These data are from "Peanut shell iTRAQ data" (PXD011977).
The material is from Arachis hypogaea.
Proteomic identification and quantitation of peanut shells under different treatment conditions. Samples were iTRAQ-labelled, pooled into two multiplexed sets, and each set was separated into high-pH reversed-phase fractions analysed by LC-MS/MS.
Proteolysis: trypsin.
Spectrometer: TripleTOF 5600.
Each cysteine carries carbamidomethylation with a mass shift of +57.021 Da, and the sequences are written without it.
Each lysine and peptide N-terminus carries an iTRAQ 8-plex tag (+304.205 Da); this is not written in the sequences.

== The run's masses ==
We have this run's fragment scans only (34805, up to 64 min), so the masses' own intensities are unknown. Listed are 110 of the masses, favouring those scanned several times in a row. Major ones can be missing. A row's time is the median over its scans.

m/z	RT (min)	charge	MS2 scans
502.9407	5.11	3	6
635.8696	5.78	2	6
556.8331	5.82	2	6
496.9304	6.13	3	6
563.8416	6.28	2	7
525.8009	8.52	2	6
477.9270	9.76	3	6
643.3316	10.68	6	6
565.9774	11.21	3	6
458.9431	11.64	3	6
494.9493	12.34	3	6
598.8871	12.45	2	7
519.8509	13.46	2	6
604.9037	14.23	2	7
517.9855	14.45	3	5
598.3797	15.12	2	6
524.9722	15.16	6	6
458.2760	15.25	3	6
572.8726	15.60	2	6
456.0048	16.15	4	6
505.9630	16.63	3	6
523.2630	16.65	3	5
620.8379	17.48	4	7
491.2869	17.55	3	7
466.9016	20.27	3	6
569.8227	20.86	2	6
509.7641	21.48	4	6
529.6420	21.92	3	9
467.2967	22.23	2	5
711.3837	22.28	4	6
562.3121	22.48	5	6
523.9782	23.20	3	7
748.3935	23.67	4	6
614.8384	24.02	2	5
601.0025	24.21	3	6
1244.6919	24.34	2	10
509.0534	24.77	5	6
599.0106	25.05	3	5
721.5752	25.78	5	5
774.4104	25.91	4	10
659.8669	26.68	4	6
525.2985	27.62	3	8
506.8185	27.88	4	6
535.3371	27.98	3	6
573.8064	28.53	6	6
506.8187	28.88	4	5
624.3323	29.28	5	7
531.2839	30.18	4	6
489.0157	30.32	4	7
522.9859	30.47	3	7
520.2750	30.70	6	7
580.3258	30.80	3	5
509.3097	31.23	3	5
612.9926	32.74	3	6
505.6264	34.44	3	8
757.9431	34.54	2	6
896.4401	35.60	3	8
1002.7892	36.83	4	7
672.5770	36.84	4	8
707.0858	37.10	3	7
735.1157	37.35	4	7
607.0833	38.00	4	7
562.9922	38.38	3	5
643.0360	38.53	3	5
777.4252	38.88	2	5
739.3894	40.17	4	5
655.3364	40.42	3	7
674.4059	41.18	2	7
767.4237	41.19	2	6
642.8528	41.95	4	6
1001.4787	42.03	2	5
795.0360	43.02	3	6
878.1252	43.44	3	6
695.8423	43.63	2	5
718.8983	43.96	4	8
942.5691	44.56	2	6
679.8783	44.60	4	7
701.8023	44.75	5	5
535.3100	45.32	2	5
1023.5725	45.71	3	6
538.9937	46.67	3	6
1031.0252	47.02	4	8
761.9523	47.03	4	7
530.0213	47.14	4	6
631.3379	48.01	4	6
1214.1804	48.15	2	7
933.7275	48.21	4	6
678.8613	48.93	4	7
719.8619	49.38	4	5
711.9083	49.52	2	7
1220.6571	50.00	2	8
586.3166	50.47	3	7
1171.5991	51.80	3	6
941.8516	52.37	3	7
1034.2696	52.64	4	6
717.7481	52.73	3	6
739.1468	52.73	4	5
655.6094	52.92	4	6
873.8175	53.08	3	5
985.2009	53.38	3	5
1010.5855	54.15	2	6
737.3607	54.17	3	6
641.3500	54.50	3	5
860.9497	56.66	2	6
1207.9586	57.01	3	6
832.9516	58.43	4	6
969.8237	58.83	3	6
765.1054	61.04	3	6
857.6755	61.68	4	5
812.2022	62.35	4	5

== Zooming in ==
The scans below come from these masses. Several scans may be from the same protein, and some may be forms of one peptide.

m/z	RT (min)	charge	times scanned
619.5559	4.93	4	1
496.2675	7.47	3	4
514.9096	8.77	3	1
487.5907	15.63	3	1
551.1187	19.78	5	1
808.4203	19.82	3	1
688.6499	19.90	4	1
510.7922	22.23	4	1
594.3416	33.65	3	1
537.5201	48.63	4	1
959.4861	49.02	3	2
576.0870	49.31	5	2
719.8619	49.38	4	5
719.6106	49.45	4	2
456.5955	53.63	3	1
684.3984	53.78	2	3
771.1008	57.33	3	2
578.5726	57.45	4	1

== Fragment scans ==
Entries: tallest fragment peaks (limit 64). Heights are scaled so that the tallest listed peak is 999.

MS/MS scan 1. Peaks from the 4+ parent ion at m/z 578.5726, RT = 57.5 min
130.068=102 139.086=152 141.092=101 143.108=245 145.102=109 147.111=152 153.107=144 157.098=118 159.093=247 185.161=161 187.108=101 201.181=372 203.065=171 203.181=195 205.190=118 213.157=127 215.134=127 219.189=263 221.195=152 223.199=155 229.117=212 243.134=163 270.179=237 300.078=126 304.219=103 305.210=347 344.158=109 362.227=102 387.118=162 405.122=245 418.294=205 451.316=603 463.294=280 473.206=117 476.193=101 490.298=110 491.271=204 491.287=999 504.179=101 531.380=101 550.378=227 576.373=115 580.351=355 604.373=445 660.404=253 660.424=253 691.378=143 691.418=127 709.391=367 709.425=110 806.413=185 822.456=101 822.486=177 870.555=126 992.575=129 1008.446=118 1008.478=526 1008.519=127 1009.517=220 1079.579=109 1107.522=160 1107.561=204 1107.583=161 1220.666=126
Fragment ions: 451.316 (y1 +K); 580.351 (y2 +E); 709.391 (y3 +E); 822.486 (y4 +L); 992.575 (y6 +GI); 491.287 (b1 +W); 604.373 (b2 +I); 691.418 (b3 +S); 1008.478 (b6 +DSD); 1107.561 (b7 +V); 1220.666 (b8 +I); 691.378 (y3-18); 463.294 (a1); 576.373 (a2); 270.179 (internal-IVG); 405.122 (internal-SDSD); 159.093 (immonium W); 305.210 (cleaved tag)
Best hit: WISDSDVIVGILEEK (prob. 0.99)
Source protein: Glutathione S-transferase (Ahy_B09g099553, A0A444XU46)

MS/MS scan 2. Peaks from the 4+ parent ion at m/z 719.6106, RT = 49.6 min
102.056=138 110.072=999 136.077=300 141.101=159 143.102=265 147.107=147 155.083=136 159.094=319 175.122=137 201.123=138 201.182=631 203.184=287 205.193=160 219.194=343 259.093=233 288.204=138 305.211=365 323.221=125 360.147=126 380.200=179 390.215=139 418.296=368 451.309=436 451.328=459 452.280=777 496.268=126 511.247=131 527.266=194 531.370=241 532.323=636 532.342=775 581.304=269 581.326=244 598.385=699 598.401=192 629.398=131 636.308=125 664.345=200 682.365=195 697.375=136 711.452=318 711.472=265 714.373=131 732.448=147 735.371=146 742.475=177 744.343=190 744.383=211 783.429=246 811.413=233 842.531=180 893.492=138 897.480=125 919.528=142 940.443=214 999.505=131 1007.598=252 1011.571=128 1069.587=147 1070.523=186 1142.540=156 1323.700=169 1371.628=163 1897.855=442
Fragment ions: 598.385 (y2 +FK); 711.472 (y3 +I); 452.280 (b1 +F); 581.326 (b2 +E); 682.365 (b3 +T); 811.413 (b4 +E); 940.443 (b5 +E); 102.056 (immonium E); 110.072 (immonium H); 305.211 (cleaved tag)
Best hit: FETEESNGTAHFLEHMIFK (prob. 0.90)
Source protein: mitochondrial processing peptidase (Ahy_A07g036377, A0A445CG04)

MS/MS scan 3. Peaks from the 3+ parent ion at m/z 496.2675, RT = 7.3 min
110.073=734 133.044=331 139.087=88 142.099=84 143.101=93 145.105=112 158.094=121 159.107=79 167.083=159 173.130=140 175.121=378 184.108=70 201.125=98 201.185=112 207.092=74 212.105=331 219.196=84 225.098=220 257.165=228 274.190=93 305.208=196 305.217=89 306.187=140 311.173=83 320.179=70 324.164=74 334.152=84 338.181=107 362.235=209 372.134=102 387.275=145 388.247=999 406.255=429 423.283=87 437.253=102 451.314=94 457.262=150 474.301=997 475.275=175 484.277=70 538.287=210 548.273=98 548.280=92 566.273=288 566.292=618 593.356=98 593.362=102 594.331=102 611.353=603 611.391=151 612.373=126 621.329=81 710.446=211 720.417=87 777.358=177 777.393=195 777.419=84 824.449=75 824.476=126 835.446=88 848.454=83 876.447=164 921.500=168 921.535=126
Fragment ions: 175.121 (y1 +R); 274.190 (y2 +V); 387.275 (y3 +I); 474.301 (y4 +S); 611.353 (y5 +H); 306.187 (y5^2+); 824.476 (y7 +NV); 921.535 (y8 +P); 406.255 (b1 +T); 566.292 (b2 +C); 777.393 (b4 +PN); 876.447 (b5 +V); 158.094 (y1-17); 257.165 (y2-17); 593.356 (y5-18); 594.331 (y5-17); 548.280 (b2-18); 538.287 (a2); 173.130 (internal-SI-28); 184.108 (internal-PN-28); 201.125 (internal-SI); 212.105 (internal-PN); 225.098 (internal-HS); 311.173 (internal-PNV); 372.134 (internal-CPN); 437.253 (internal-VHSI); 110.073 (immonium H); 133.044 (immonium C(cam))
Best hit: TCPNVHSIVR (prob. 0.99)
Source protein: a variant or close relative of Peroxidase (Ahy_A04g020871, A0A445DIR8)

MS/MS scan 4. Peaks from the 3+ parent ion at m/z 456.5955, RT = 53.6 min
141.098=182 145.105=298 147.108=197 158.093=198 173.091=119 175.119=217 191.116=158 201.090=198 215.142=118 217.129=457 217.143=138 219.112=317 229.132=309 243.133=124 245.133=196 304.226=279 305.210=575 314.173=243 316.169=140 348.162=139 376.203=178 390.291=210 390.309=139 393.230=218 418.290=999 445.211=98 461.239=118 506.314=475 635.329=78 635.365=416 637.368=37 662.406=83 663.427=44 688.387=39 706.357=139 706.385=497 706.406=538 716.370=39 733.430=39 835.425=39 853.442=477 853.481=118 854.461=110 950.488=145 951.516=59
Fragment ions: 175.119 (y1 +R); 393.230 (y3 +FA); 506.314 (y4 +L); 706.385 (y6 +AE); 853.442 (y7 +F); 418.290 (b1 +I); 662.406 (b3 +PF); 158.093 (y1-17); 229.132 (y2-17); 376.203 (y3-17); 688.387 (y6-18); 390.309 (a1); 461.239 (internal-FAEL); 305.210 (cleaved tag)
Best hit: IPFAELFAR (prob. 0.95)
Source protein: mitochondrial processing peptidase (Ahy_A07g036377, A0A445CG04)

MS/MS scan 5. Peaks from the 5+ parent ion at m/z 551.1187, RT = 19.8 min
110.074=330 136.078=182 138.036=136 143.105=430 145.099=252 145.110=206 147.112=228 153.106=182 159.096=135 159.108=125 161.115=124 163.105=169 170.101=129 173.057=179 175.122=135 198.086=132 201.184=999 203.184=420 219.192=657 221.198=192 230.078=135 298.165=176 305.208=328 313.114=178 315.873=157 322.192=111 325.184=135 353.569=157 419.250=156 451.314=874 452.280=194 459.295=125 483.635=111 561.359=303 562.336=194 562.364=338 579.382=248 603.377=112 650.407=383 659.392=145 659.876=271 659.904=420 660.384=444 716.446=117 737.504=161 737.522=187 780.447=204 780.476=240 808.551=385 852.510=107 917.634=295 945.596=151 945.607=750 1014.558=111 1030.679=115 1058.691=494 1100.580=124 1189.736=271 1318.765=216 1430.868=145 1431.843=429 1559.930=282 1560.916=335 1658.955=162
Fragment ions: 451.314 (y1 +K); 579.382 (y2 +Q); 650.407 (y3 +A); 737.504 (b1 +K); 808.551 (b2 +A); 945.607 (b3 +H); 315.873 (b3^3+); 1058.691 (b4 +L); 353.569 (b4^3+); 1189.736 (b5 +M); 1318.765 (b6 +E); 659.904 (b6^2+); 1431.843 (b7 +I); 716.446 (b7^2+); 1559.930 (b8 +Q); 780.476 (b8^2+); 1658.955 (b9 +V); 452.280 (y6-18^2+); 230.078 (internal-N(deam)GG); 110.074 (immonium H)
Best hit: KAHLMEIQVN(deam)GGTIAQK (prob. 0.65); else KAHLMEIQVNGGTIAQK selected as M+1 (prob. 0.10); else KAHIMEIQVNGGTIAQK selected as M+1 (prob. 0.10)
Source protein: 60S ribosomal protein (Ahy_B09g099332, A0A444XTM3)

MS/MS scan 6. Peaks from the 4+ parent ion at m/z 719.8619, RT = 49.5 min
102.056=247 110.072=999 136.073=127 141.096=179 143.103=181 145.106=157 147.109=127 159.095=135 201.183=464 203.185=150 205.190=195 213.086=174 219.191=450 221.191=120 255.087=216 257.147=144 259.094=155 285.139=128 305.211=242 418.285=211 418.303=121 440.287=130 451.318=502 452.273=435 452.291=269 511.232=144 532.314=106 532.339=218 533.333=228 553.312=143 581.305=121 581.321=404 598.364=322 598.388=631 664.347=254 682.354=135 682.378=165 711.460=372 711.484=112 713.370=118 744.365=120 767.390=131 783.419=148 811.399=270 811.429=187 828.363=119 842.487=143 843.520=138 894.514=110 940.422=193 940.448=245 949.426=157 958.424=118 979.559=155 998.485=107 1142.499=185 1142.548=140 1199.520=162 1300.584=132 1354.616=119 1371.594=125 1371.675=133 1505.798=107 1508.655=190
Compared with scan 2, this peptide measures about 1.01 Da heavier. Recurring here: that scan's b1, b2, b3, b4, b5, y2 and y3.
Fragment ions: 451.318 (y1 +K); 598.388 (y2 +F); 711.460 (y3 +I); 842.487 (y4 +M); 979.559 (y5 +H); 1505.798 (y9); 452.273 (b1 +F); 581.321 (b2 +E); 682.354 (b3 +T); 811.399 (b4 +E); 940.448 (b5 +E); 1142.499 (b7 +SN(deam)); 1199.520 (b8 +G); 1300.584 (b9 +T); 1371.594 (b10 +A); 1508.655 (b11 +H); 828.363 (b12^2+ +F); 949.426 (b14^2+ +LE); 664.347 (b3-18); 940.422 (b14-18^2+); 553.312 (a2); 110.072 (immonium H)
Best hit: FETEESN(deam)GTAHFLEHMIFK (prob. 0.98)
Source protein: mitochondrial processing peptidase (Ahy_A07g036377, A0A445CG04)

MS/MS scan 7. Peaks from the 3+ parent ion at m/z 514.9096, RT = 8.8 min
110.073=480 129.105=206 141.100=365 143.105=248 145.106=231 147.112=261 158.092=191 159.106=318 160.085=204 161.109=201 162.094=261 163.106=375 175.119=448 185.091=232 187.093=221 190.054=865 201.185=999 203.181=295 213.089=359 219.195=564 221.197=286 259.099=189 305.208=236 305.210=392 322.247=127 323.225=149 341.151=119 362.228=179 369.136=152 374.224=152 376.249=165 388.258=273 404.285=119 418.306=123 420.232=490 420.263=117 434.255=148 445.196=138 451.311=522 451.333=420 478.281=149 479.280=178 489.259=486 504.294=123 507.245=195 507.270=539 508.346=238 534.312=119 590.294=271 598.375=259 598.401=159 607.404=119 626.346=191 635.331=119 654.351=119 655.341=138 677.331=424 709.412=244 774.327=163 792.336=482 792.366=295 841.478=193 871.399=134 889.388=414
Fragment ions: 175.119 (y1 +R); 590.294 (y5); 677.331 (y6 +S); 792.336 (y7 +D); 889.388 (y8 +P); 445.196 (y8^2+); 420.232 (b1 +N(deam)); 507.270 (b2 +S); 654.351 (b3 +F); 158.092 (y1-17); 774.327 (y7-18); 871.399 (y8-18); 489.259 (b2-18); 479.280 (a2); 626.346 (a3); 305.210 (cleaved tag)
Best hit: N(deam)SFPDSSNVDR (prob. 0.99)
Source protein: Arf-GAP domain-containing protein (Ahy_A05g023106, A0A445D2X9)

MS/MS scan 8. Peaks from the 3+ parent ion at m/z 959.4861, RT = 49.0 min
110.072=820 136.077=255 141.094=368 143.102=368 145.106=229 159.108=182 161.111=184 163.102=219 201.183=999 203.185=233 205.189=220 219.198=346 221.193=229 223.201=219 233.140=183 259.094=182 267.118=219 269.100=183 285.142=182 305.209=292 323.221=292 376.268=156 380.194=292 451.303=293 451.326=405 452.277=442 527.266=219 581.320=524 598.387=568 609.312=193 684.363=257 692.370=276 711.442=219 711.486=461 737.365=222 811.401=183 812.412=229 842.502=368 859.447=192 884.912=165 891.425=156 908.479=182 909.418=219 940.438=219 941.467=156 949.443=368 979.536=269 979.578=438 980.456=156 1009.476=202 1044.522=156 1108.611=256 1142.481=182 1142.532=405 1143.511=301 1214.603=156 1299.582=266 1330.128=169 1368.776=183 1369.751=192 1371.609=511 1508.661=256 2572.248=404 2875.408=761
Same neutral mass as scan 6, in a different charge state and at about the same time. Recurring here: scan 6's b5, b10, b11, b14^2+, y1, y2, y4 and y5.
Fragment ions: 451.326 (y1 +K); 598.387 (y2 +F); 842.502 (y4 +MI); 979.578 (y5 +H); 1108.611 (y6 +E); 1368.776 (y8 +FL); 452.277 (b1 +F); 581.320 (b2 +E); 811.401 (b4 +TE); 940.438 (b5 +E); 1142.532 (b7 +SN(deam)); 1371.609 (b10 +GTA); 1508.661 (b11 +H); 884.912 (b13^2+ +FL); 949.443 (b14^2+ +E); 859.447 (y12-17^2+); 1009.476 (b6-18); 110.072 (immonium H); 305.209 (cleaved tag)
Best hit: FETEESN(deam)GTAHFLEHMIFK (prob. 0.70)
Source protein: mitochondrial processing peptidase (Ahy_A07g036377, A0A445CG04), if the peptide is right

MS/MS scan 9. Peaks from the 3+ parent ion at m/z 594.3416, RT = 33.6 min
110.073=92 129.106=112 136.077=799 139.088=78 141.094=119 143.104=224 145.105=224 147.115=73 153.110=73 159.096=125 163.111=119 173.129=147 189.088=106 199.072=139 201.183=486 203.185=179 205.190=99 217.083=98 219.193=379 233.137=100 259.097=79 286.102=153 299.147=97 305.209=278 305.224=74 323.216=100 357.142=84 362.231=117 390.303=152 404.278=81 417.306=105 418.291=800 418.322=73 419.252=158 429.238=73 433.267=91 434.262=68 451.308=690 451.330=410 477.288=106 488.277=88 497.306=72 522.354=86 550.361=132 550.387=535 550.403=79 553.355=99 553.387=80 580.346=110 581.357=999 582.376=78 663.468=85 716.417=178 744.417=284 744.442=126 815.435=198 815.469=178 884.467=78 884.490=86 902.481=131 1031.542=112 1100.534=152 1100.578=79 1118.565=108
Fragment ions: 550.387 (y2 +VK); 663.468 (y3 +L); 418.291 (b1 +I); 581.357 (b2 +Y); 744.417 (b3 +Y); 815.469 (b4 +A); 902.481 (b5 +S); 1031.542 (b6 +E); 1118.565 (b7 +S); 884.490 (b5-18); 1100.578 (b7-18); 390.303 (a1); 553.355 (a2); 716.417 (a3); 136.077 (immonium Y); 305.209 (cleaved tag)
Best hit: IYYASESLVK (prob. 0.99)
Source protein: 60S ribosome subunit biogenesis protein NIP7 homolog (Ahy_A04g017394, A0A444WN65)

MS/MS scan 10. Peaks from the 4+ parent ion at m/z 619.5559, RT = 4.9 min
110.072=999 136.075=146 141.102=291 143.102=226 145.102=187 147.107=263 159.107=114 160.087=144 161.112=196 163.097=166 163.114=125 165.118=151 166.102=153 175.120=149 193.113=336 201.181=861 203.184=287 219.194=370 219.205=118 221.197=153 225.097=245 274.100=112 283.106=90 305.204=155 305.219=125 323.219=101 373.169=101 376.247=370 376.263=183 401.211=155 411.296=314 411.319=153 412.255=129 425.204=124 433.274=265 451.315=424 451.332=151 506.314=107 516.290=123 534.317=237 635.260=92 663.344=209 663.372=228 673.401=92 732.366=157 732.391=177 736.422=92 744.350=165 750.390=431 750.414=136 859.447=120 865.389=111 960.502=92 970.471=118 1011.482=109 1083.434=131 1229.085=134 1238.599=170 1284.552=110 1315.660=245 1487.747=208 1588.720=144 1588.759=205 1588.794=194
Fragment ions: 451.315 (y1 +K); 412.255 (y4^2+ +RTD); 1315.660 (y8); 1487.747 (y10 +GD); 1588.759 (y11 +T); 376.247 (b1 +A); 433.274 (b2 +G); 534.317 (b3 +T); 663.372 (b4 +E); 750.390 (b5 +S); 732.391 (b5-18); 970.471 (b7-18); 506.314 (a3); 274.100 (internal-TGD); 110.072 (immonium H)
Best hit: AGTESHTGDTEFDRTDK (prob. 0.99)
Source protein: 60S ribosomal protein (Ahy_B09g099332, A0A444XTM3)

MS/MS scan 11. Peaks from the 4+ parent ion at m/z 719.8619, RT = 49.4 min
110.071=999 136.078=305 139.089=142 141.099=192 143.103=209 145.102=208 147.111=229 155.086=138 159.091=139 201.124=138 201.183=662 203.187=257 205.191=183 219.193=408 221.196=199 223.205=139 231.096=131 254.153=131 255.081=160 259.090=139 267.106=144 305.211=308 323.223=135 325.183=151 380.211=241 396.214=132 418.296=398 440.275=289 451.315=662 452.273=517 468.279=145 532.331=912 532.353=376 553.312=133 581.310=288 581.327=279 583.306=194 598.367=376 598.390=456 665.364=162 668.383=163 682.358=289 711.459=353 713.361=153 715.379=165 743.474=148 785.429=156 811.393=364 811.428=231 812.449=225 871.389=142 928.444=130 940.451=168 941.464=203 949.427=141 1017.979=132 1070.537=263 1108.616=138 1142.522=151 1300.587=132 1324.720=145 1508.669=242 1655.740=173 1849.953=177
The same precursor as scan 6 and at about the same time. Recurring here: scan 6's b5, b7, b9, b11, b14^2+, y1, y2 and y3.
Fragment ions: 451.315 (y1 +K); 598.390 (y2 +F); 711.459 (y3 +I); 1108.616 (y6 +EHM); 1849.953 (y13); 452.273 (b1 +F); 581.327 (b2 +E); 682.358 (b3 +T); 811.428 (b4 +E); 940.451 (b5 +E); 1142.522 (b7 +SN(deam)); 1300.587 (b9 +GT); 1508.669 (b11 +AH); 1655.740 (b12 +F); 949.427 (b14^2+ +LE); 1017.979 (b15^2+ +H); 110.071 (immonium H); 305.211 (cleaved tag)
Best hit: FETEESN(deam)GTAHFLEHMIFK (prob. 0.95)
Source protein: mitochondrial processing peptidase (Ahy_A07g036377, A0A445CG04)

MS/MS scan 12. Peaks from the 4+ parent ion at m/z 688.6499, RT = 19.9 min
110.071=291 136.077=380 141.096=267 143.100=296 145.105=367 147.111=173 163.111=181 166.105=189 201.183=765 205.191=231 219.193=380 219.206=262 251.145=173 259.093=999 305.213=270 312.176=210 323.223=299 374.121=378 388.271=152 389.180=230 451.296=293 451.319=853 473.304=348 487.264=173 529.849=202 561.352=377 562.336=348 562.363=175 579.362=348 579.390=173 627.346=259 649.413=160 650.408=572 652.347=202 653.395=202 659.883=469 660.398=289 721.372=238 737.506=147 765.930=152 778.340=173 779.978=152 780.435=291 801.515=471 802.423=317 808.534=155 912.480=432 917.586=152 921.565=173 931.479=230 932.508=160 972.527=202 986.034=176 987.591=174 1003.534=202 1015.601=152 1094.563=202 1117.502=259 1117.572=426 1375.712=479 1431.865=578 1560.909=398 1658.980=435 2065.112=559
Fragment ions: 451.319 (y1 +K); 650.408 (y3 +AQ); 921.565 (y6 +GTI); 972.527 (y15^2+); 737.506 (b1 +K); 808.534 (b2 +A); 473.304 (b3^2+ +H); 529.849 (b4^2+ +L); 659.883 (b6^2+ +ME); 1431.865 (b7 +I); 1658.980 (b9 +QV); 986.034 (b13-18^2+); 110.071 (immonium H); 305.213 (cleaved tag)
Best hit: KAHLMEIQVN(deam)GGTIAQK (prob. 0.35); else KAHIMEIQVN(deam)GGTIAQK (prob. 0.35); else KAHLMEIQVNGGTIAQK selected as M+1 (prob. 0.10); else KAHLMEIQ(deam)VNGGTIAQK (prob. 0.10)
Source protein: 60S ribosomal protein (Ahy_B09g099332, A0A444XTM3)

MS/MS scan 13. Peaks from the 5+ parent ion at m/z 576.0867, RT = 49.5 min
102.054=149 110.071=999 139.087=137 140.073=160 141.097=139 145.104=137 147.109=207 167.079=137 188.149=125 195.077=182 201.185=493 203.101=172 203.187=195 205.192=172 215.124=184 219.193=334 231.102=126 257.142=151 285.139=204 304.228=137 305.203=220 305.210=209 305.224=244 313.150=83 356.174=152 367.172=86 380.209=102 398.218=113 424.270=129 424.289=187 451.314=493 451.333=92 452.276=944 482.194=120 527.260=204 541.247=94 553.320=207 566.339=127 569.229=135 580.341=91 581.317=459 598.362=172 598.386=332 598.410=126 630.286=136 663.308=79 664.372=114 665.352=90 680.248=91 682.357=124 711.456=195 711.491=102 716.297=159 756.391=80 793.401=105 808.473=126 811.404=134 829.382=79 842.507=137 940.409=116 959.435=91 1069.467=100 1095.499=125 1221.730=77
The same neutral mass as scan 6, in a different charge state and at about the same time. The peaks in common include that scan's b1, b2, b3, b4, y1, y2 and y3.
Fragment ions: 451.314 (y1 +K); 598.386 (y2 +F); 711.456 (y3 +I); 842.507 (y4 +M); 452.276 (b1 +F); 581.317 (b2 +E); 682.357 (b3 +T); 811.404 (b4 +E); 793.401 (b4-18); 553.320 (a2); 398.218 (internal-HFL); 527.260 (internal-HFLE); 102.054 (immonium E); 110.071 (immonium H); 305.210 (cleaved tag)
Best hit: FETEESN(deam)GTAHFLEHMIFK (prob. 0.80); else FETEESNGTAHFLEHMIFK selected as M+1 (prob. 0.10)
Source protein: mitochondrial processing peptidase (Ahy_A07g036377, A0A445CG04)

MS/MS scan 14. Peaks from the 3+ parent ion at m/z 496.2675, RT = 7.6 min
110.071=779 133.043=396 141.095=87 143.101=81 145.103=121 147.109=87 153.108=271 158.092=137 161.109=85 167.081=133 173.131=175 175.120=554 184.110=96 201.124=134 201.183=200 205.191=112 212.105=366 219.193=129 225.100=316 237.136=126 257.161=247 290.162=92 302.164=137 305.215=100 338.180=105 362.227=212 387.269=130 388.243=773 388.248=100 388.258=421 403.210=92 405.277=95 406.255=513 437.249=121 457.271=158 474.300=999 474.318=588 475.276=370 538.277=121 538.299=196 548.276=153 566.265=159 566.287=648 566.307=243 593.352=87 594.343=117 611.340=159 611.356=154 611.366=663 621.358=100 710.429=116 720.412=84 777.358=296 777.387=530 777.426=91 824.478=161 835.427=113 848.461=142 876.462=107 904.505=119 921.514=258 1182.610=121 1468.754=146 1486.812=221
The same precursor as scan 3 and at about the same time. Shared peaks include scan 3's b4, b5, y1, y3, y4, y5, y7 and y8.
Fragment ions: 175.120 (y1 +R); 387.269 (y3 +IV); 474.300 (y4 +S); 611.366 (y5 +H); 710.429 (y6 +V); 824.478 (y7 +N); 921.514 (y8 +P); 406.255 (b1 +T); 566.287 (b2 +C); 777.387 (b4 +PN); 876.462 (b5 +V); 158.092 (y1-17); 257.161 (y2-17); 457.271 (y4-17); 593.352 (y5-18); 594.343 (y5-17); 904.505 (y8-17); 548.276 (b2-18); 538.299 (a2); 848.461 (a5); 1486.812 (precursor); 201.124 (internal-SI); 225.100 (internal-HS); 338.180 (internal-HSI); 437.249 (internal-VHSI); 110.071 (immonium H); 133.043 (immonium C(cam))
Best hit: TCPNVHSIVR (prob. 0.99)
Source protein: a variant or close relative of Peroxidase (Ahy_A04g020871, A0A445DIR8)

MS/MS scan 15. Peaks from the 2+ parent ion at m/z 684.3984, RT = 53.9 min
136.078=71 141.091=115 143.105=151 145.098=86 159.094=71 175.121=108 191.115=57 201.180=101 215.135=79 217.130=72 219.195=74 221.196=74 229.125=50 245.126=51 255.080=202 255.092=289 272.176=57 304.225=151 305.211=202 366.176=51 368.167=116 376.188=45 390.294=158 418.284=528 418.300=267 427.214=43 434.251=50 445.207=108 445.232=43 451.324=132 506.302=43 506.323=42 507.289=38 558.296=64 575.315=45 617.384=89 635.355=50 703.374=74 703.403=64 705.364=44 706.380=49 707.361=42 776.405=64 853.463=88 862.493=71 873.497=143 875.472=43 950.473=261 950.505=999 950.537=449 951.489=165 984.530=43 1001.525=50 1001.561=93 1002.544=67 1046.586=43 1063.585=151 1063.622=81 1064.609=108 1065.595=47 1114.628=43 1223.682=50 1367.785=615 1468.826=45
Same neutral mass as scan 4, in a different charge state and at about the same time. Recurring here: that scan's b1, y1, y4 and y6.
Fragment ions: 175.121 (y1 +R); 506.302 (y4 +LFA); 635.355 (y5 +E); 706.380 (y6 +A); 853.463 (y7 +F); 950.505 (y8 +P); 418.300 (b1 +I); 862.493 (b5); 229.125 (y2-17); 390.294 (a1); 445.207 (internal-PFAE); 558.296 (internal-PFAEL); 705.364 (internal-PFAELF); 305.211 (cleaved tag)
Best hit: IPFAELFAR (prob. 0.99)
Source protein: mitochondrial processing peptidase (Ahy_A07g036377, A0A445CG04)

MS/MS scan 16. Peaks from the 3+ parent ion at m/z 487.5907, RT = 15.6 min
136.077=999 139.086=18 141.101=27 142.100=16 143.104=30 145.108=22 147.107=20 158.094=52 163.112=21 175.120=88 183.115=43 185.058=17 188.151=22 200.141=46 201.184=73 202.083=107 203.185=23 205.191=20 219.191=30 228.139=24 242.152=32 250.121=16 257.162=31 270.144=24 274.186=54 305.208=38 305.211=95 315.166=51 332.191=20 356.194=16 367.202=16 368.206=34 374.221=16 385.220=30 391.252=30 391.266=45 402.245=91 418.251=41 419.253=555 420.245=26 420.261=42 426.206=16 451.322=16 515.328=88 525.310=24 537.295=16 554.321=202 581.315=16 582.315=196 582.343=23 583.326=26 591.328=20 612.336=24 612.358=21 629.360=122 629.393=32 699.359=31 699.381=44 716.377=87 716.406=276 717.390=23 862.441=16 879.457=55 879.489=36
Fragment ions: 175.120 (y1 +R); 274.186 (y2 +V); 402.245 (y3 +Q); 515.328 (y4 +L); 629.360 (y5 +N); 716.406 (y6 +S); 879.457 (y7 +Y); 419.253 (b1 +N); 582.315 (b2 +Y); 158.094 (y1-17); 257.162 (y2-17); 385.220 (y3-17); 612.336 (y5-17); 699.381 (y6-17); 862.441 (y7-17); 391.266 (a1); 554.321 (a2); 717.390 (a3); 202.083 (internal-SN); 315.166 (internal-SNL); 356.194 (internal-NLQ); 136.077 (immonium Y); 305.211 (cleaved tag)
Best hit: NYYSNLQVR (prob. 0.99)
Source protein: Peroxidase (Ahy_A04g020871, A0A445DIR8)

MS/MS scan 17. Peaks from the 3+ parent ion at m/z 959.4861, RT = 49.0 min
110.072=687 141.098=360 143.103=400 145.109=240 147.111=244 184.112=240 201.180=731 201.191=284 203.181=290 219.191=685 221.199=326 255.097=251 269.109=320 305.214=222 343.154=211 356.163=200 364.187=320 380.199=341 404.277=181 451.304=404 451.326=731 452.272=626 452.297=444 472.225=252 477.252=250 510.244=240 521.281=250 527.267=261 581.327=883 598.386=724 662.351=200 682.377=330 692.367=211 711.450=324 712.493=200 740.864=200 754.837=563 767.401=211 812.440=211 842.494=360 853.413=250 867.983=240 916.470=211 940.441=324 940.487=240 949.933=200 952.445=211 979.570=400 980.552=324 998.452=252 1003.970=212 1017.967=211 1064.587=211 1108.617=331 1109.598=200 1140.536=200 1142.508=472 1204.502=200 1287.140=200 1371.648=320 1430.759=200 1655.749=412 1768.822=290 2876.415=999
Same neutral mass as scan 6, at another charge. Shared peaks include scan 6's b2, b5, b7, y1, y2 and y5.
Fragment ions: 451.326 (y1 +K); 598.386 (y2 +F); 979.570 (y5 +HMI); 1108.617 (y6 +E); 867.983 (y12^2+); 581.327 (b2 +FE); 682.377 (b3 +T); 940.441 (b5 +EE); 1142.508 (b7 +SN(deam)); 1371.648 (b10 +GTA); 754.837 (b11^2+ +H); 1655.749 (b12 +F); 1768.822 (b13 +L); 1017.967 (b15^2+ +EH); 916.470 (y13-18^2+); 110.072 (immonium H); 305.214 (cleaved tag)
Best hit: FETEESN(deam)GTAHFLEHMIFK (prob. 0.98)
Source protein: mitochondrial processing peptidase (Ahy_A07g036377, A0A445CG04)

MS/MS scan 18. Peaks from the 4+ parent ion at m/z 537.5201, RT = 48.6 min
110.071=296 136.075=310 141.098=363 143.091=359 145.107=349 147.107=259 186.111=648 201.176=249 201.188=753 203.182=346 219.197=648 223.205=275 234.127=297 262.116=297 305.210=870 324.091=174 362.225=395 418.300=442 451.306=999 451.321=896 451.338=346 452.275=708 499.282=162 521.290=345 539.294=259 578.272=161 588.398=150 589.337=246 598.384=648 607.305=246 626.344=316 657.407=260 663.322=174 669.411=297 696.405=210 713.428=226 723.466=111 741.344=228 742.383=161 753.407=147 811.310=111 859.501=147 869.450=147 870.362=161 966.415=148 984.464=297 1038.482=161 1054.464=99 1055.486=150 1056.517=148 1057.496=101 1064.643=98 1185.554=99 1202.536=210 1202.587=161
Fragment ions: 451.321 (y1 +K); 598.384 (y2 +F); 669.411 (y3 +A); 452.275 (b1 +F); 626.344 (b3 +SS); 984.464 (b6 +DEN); 1055.486 (b7 +A); 1038.482 (b7-17); 1185.554 (b8-17); 305.210 (cleaved tag)
Best hit: FSSDENAFFEAFK (prob. 0.99)
Source protein: Peroxidase (Ahy_A04g020871, A0A445DIR8)

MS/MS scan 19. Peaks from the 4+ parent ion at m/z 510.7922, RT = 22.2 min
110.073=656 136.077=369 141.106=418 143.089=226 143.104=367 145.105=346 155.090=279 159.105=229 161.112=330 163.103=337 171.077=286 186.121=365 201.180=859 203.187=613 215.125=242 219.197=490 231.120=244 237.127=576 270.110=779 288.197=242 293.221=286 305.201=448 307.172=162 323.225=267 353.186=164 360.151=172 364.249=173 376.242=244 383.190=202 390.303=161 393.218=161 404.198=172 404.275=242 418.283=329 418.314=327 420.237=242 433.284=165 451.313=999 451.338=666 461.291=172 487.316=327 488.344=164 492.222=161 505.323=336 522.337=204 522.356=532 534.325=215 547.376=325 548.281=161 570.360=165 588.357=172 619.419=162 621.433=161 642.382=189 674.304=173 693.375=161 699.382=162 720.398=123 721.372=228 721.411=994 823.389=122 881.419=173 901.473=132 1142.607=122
Fragment ions: 451.313 (y1 +K); 522.356 (y2 +A); 621.433 (y3 +V); 505.323 (b2 +LS); 721.411 (b4 +TD); 487.316 (b2-18); 588.357 (b3-18); 390.303 (a1)
Best hit: LSTDPTTASQLVAK (prob. 0.90)
Source protein: mitochondrial processing peptidase (Ahy_A07g036377, A0A445CG04)

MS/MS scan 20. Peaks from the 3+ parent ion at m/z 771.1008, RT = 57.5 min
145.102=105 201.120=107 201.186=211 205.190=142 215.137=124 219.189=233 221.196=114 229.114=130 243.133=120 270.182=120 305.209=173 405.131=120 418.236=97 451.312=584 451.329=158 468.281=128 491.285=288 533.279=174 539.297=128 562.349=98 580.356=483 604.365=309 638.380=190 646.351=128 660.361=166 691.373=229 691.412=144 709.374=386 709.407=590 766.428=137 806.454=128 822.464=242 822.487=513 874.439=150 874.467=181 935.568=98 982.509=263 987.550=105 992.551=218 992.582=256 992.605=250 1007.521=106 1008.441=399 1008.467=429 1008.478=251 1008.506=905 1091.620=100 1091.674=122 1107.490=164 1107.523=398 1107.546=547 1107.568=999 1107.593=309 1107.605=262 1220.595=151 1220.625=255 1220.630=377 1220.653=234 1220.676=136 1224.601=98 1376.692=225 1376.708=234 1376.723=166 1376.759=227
Same neutral mass as scan 1, in a different charge state and at about the same time. Shared peaks include scan 1's b3, b7, b8, y1, y2, y3, y4 and y6.
Fragment ions: 451.312 (y1 +K); 580.356 (y2 +E); 709.407 (y3 +E); 822.487 (y4 +L); 935.568 (y5 +I); 468.281 (y5^2+); 992.582 (y6 +G); 1091.674 (y7 +V); 491.285 (b1 +W); 604.365 (b2 +I); 691.412 (b3 +S); 1008.506 (b6 +DSD); 1107.568 (b7 +V); 1220.653 (b8 +I); 1376.723 (b10 +VG); 562.349 (y2-18); 270.182 (internal-IVG)
Best hit: WISDSDVIVGILEEK (prob. 0.99)
Source protein: Glutathione S-transferase (Ahy_B09g099553, A0A444XU46)

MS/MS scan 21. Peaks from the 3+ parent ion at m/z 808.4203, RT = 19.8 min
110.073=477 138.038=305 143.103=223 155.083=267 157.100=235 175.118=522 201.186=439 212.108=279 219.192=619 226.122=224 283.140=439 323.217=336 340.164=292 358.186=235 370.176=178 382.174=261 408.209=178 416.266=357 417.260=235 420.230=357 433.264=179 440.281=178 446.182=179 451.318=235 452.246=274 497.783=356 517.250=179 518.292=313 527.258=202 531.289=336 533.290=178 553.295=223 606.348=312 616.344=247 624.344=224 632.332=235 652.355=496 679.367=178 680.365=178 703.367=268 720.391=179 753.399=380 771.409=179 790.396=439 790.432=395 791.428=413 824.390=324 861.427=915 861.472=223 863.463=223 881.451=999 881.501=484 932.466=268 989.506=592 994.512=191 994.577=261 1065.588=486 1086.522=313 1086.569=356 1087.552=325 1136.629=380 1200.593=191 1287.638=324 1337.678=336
Fragment ions: 175.118 (y1 +R); 416.266 (y4 +VAA); 531.289 (y5 +D); 632.332 (y6 +T); 703.367 (y7 +A); 790.396 (y8 +S); 861.427 (y9 +A); 932.466 (y10 +A); 989.506 (y11 +G); 1086.569 (y12 +P); 1200.593 (y14 +GG); 1287.638 (y15 +S); 452.246 (b1 +M(ox)); 553.295 (b2 +T); 652.355 (b3 +V); 753.399 (b4 +T); 1065.588 (b7 +QLA); 1136.629 (b8 +A); 1337.678 (b11 +SGG); 863.463 (b5-18); 283.140 (internal-GPGA)
Best hit: M(ox)TVTQLAASGGPGAASATDVAAR (prob. 0.99)
Source protein: RRM domain-containing protein (Ahy_B03g063115, A0A444ZWB2)

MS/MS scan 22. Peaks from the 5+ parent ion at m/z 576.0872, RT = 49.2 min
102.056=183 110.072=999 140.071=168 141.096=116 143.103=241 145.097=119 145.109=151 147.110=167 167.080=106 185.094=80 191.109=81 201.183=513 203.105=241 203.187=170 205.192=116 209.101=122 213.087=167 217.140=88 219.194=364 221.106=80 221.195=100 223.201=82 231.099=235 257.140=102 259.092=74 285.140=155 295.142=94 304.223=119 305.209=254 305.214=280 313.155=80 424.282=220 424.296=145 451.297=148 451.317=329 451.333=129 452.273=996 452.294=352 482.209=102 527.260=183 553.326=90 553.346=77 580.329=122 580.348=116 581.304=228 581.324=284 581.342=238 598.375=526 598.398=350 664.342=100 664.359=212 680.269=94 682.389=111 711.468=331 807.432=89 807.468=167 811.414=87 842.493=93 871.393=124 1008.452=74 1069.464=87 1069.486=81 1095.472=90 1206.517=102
The same neutral mass as scan 6, in a different charge state and at about the same time. The peaks in common include that scan's b1, b2, b4, y1 and y3.
Fragment ions: 451.317 (y1 +K); 711.468 (y3 +IF); 452.273 (b1 +F); 581.324 (b2 +E); 811.414 (b4 +TE); 664.359 (b3-18); 424.282 (a1); 553.326 (a2); 527.260 (internal-HFLE); 102.056 (immonium E); 110.072 (immonium H); 305.214 (cleaved tag)
Best hit: FETEESN(deam)GTAHFLEHMIFK (prob. 0.60); else FETEESNGTAHFLEHMIFK selected as M+1 (prob. 0.05)
Source protein: mitochondrial processing peptidase (Ahy_A07g036377, A0A445CG04), if the peptide is right

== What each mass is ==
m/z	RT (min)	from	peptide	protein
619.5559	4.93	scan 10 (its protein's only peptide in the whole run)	AGTESHTGDTEFDRTDK	60S ribosomal protein (A0A444XTM3) (rests on one peptide)
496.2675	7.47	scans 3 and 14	TCPNVHSIVR	a variant or close relative of Peroxidase (A0A445DIR8)
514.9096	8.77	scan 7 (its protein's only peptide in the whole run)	N(deam)SFPDSSNVDR	Arf-GAP domain-containing protein (A0A445D2X9) (rests on one peptide)
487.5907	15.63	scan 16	NYYSNLQVR	Peroxidase (A0A445DIR8)
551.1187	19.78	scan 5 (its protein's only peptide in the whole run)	KAHLMEIQVN(deam)GGTIAQK (I or L uncertain)	60S ribosomal protein (A0A444XTM3) (rests on one peptide)
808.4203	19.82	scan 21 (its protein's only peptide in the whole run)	M(ox)TVTQLAASGGPGAASATDVAAR	RRM domain-containing protein (A0A444ZWB2) (rests on one peptide)
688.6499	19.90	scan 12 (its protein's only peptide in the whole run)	KAHLMEIQVN(deam)GGTIAQK (modification uncertain)	60S ribosomal protein (A0A444XTM3) (rests on one peptide)
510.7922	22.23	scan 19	LSTDPTTASQLVAK	mitochondrial processing peptidase (A0A445CG04)
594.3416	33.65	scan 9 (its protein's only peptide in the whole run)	IYYASESLVK	60S ribosome subunit biogenesis protein NIP7 homolog (A0A444WN65) (rests on one peptide)
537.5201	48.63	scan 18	FSSDENAFFEAFK	Peroxidase (A0A445DIR8)
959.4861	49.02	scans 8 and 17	FETEESN(deam)GTAHFLEHMIFK	mitochondrial processing peptidase (A0A445CG04)
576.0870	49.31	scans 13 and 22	FETEESN(deam)GTAHFLEHMIFK (uncertain)	mitochondrial processing peptidase (A0A445CG04)
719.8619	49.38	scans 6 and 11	FETEESN(deam)GTAHFLEHMIFK	mitochondrial processing peptidase (A0A445CG04)
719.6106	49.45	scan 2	FETEESNGTAHFLEHMIFK	mitochondrial processing peptidase (A0A445CG04)
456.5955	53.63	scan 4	IPFAELFAR	mitochondrial processing peptidase (A0A445CG04)
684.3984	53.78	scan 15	IPFAELFAR	mitochondrial processing peptidase (A0A445CG04)
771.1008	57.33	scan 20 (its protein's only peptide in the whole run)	WISDSDVIVGILEEK	Glutathione S-transferase (A0A444XU46) (rests on one peptide)
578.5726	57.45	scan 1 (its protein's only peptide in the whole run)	WISDSDVIVGILEEK	Glutathione S-transferase (A0A444XU46) (rests on one peptide)

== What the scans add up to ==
- Scans 2, 4, 6, 11, 13, 15, 17 and 19: 3 peptides of mitochondrial processing peptidase (Ahy_A07g036377, A0A445CG04). These scans cover residues 130-148, 302-315 and 474-482 of its 530 residues. Scans 8 and 22 may belong here too.
- Scans 3, 14, 16 and 18: 3 peptides of Peroxidase (Ahy_A04g020871, A0A445DIR8) or of its close relatives.
- Scans 5, 10 and 12: 2 peptides of 60S ribosomal protein (Ahy_B09g099332, A0A444XTM3). These scans cover residues 178-194 and 291-307 of its 389 residues.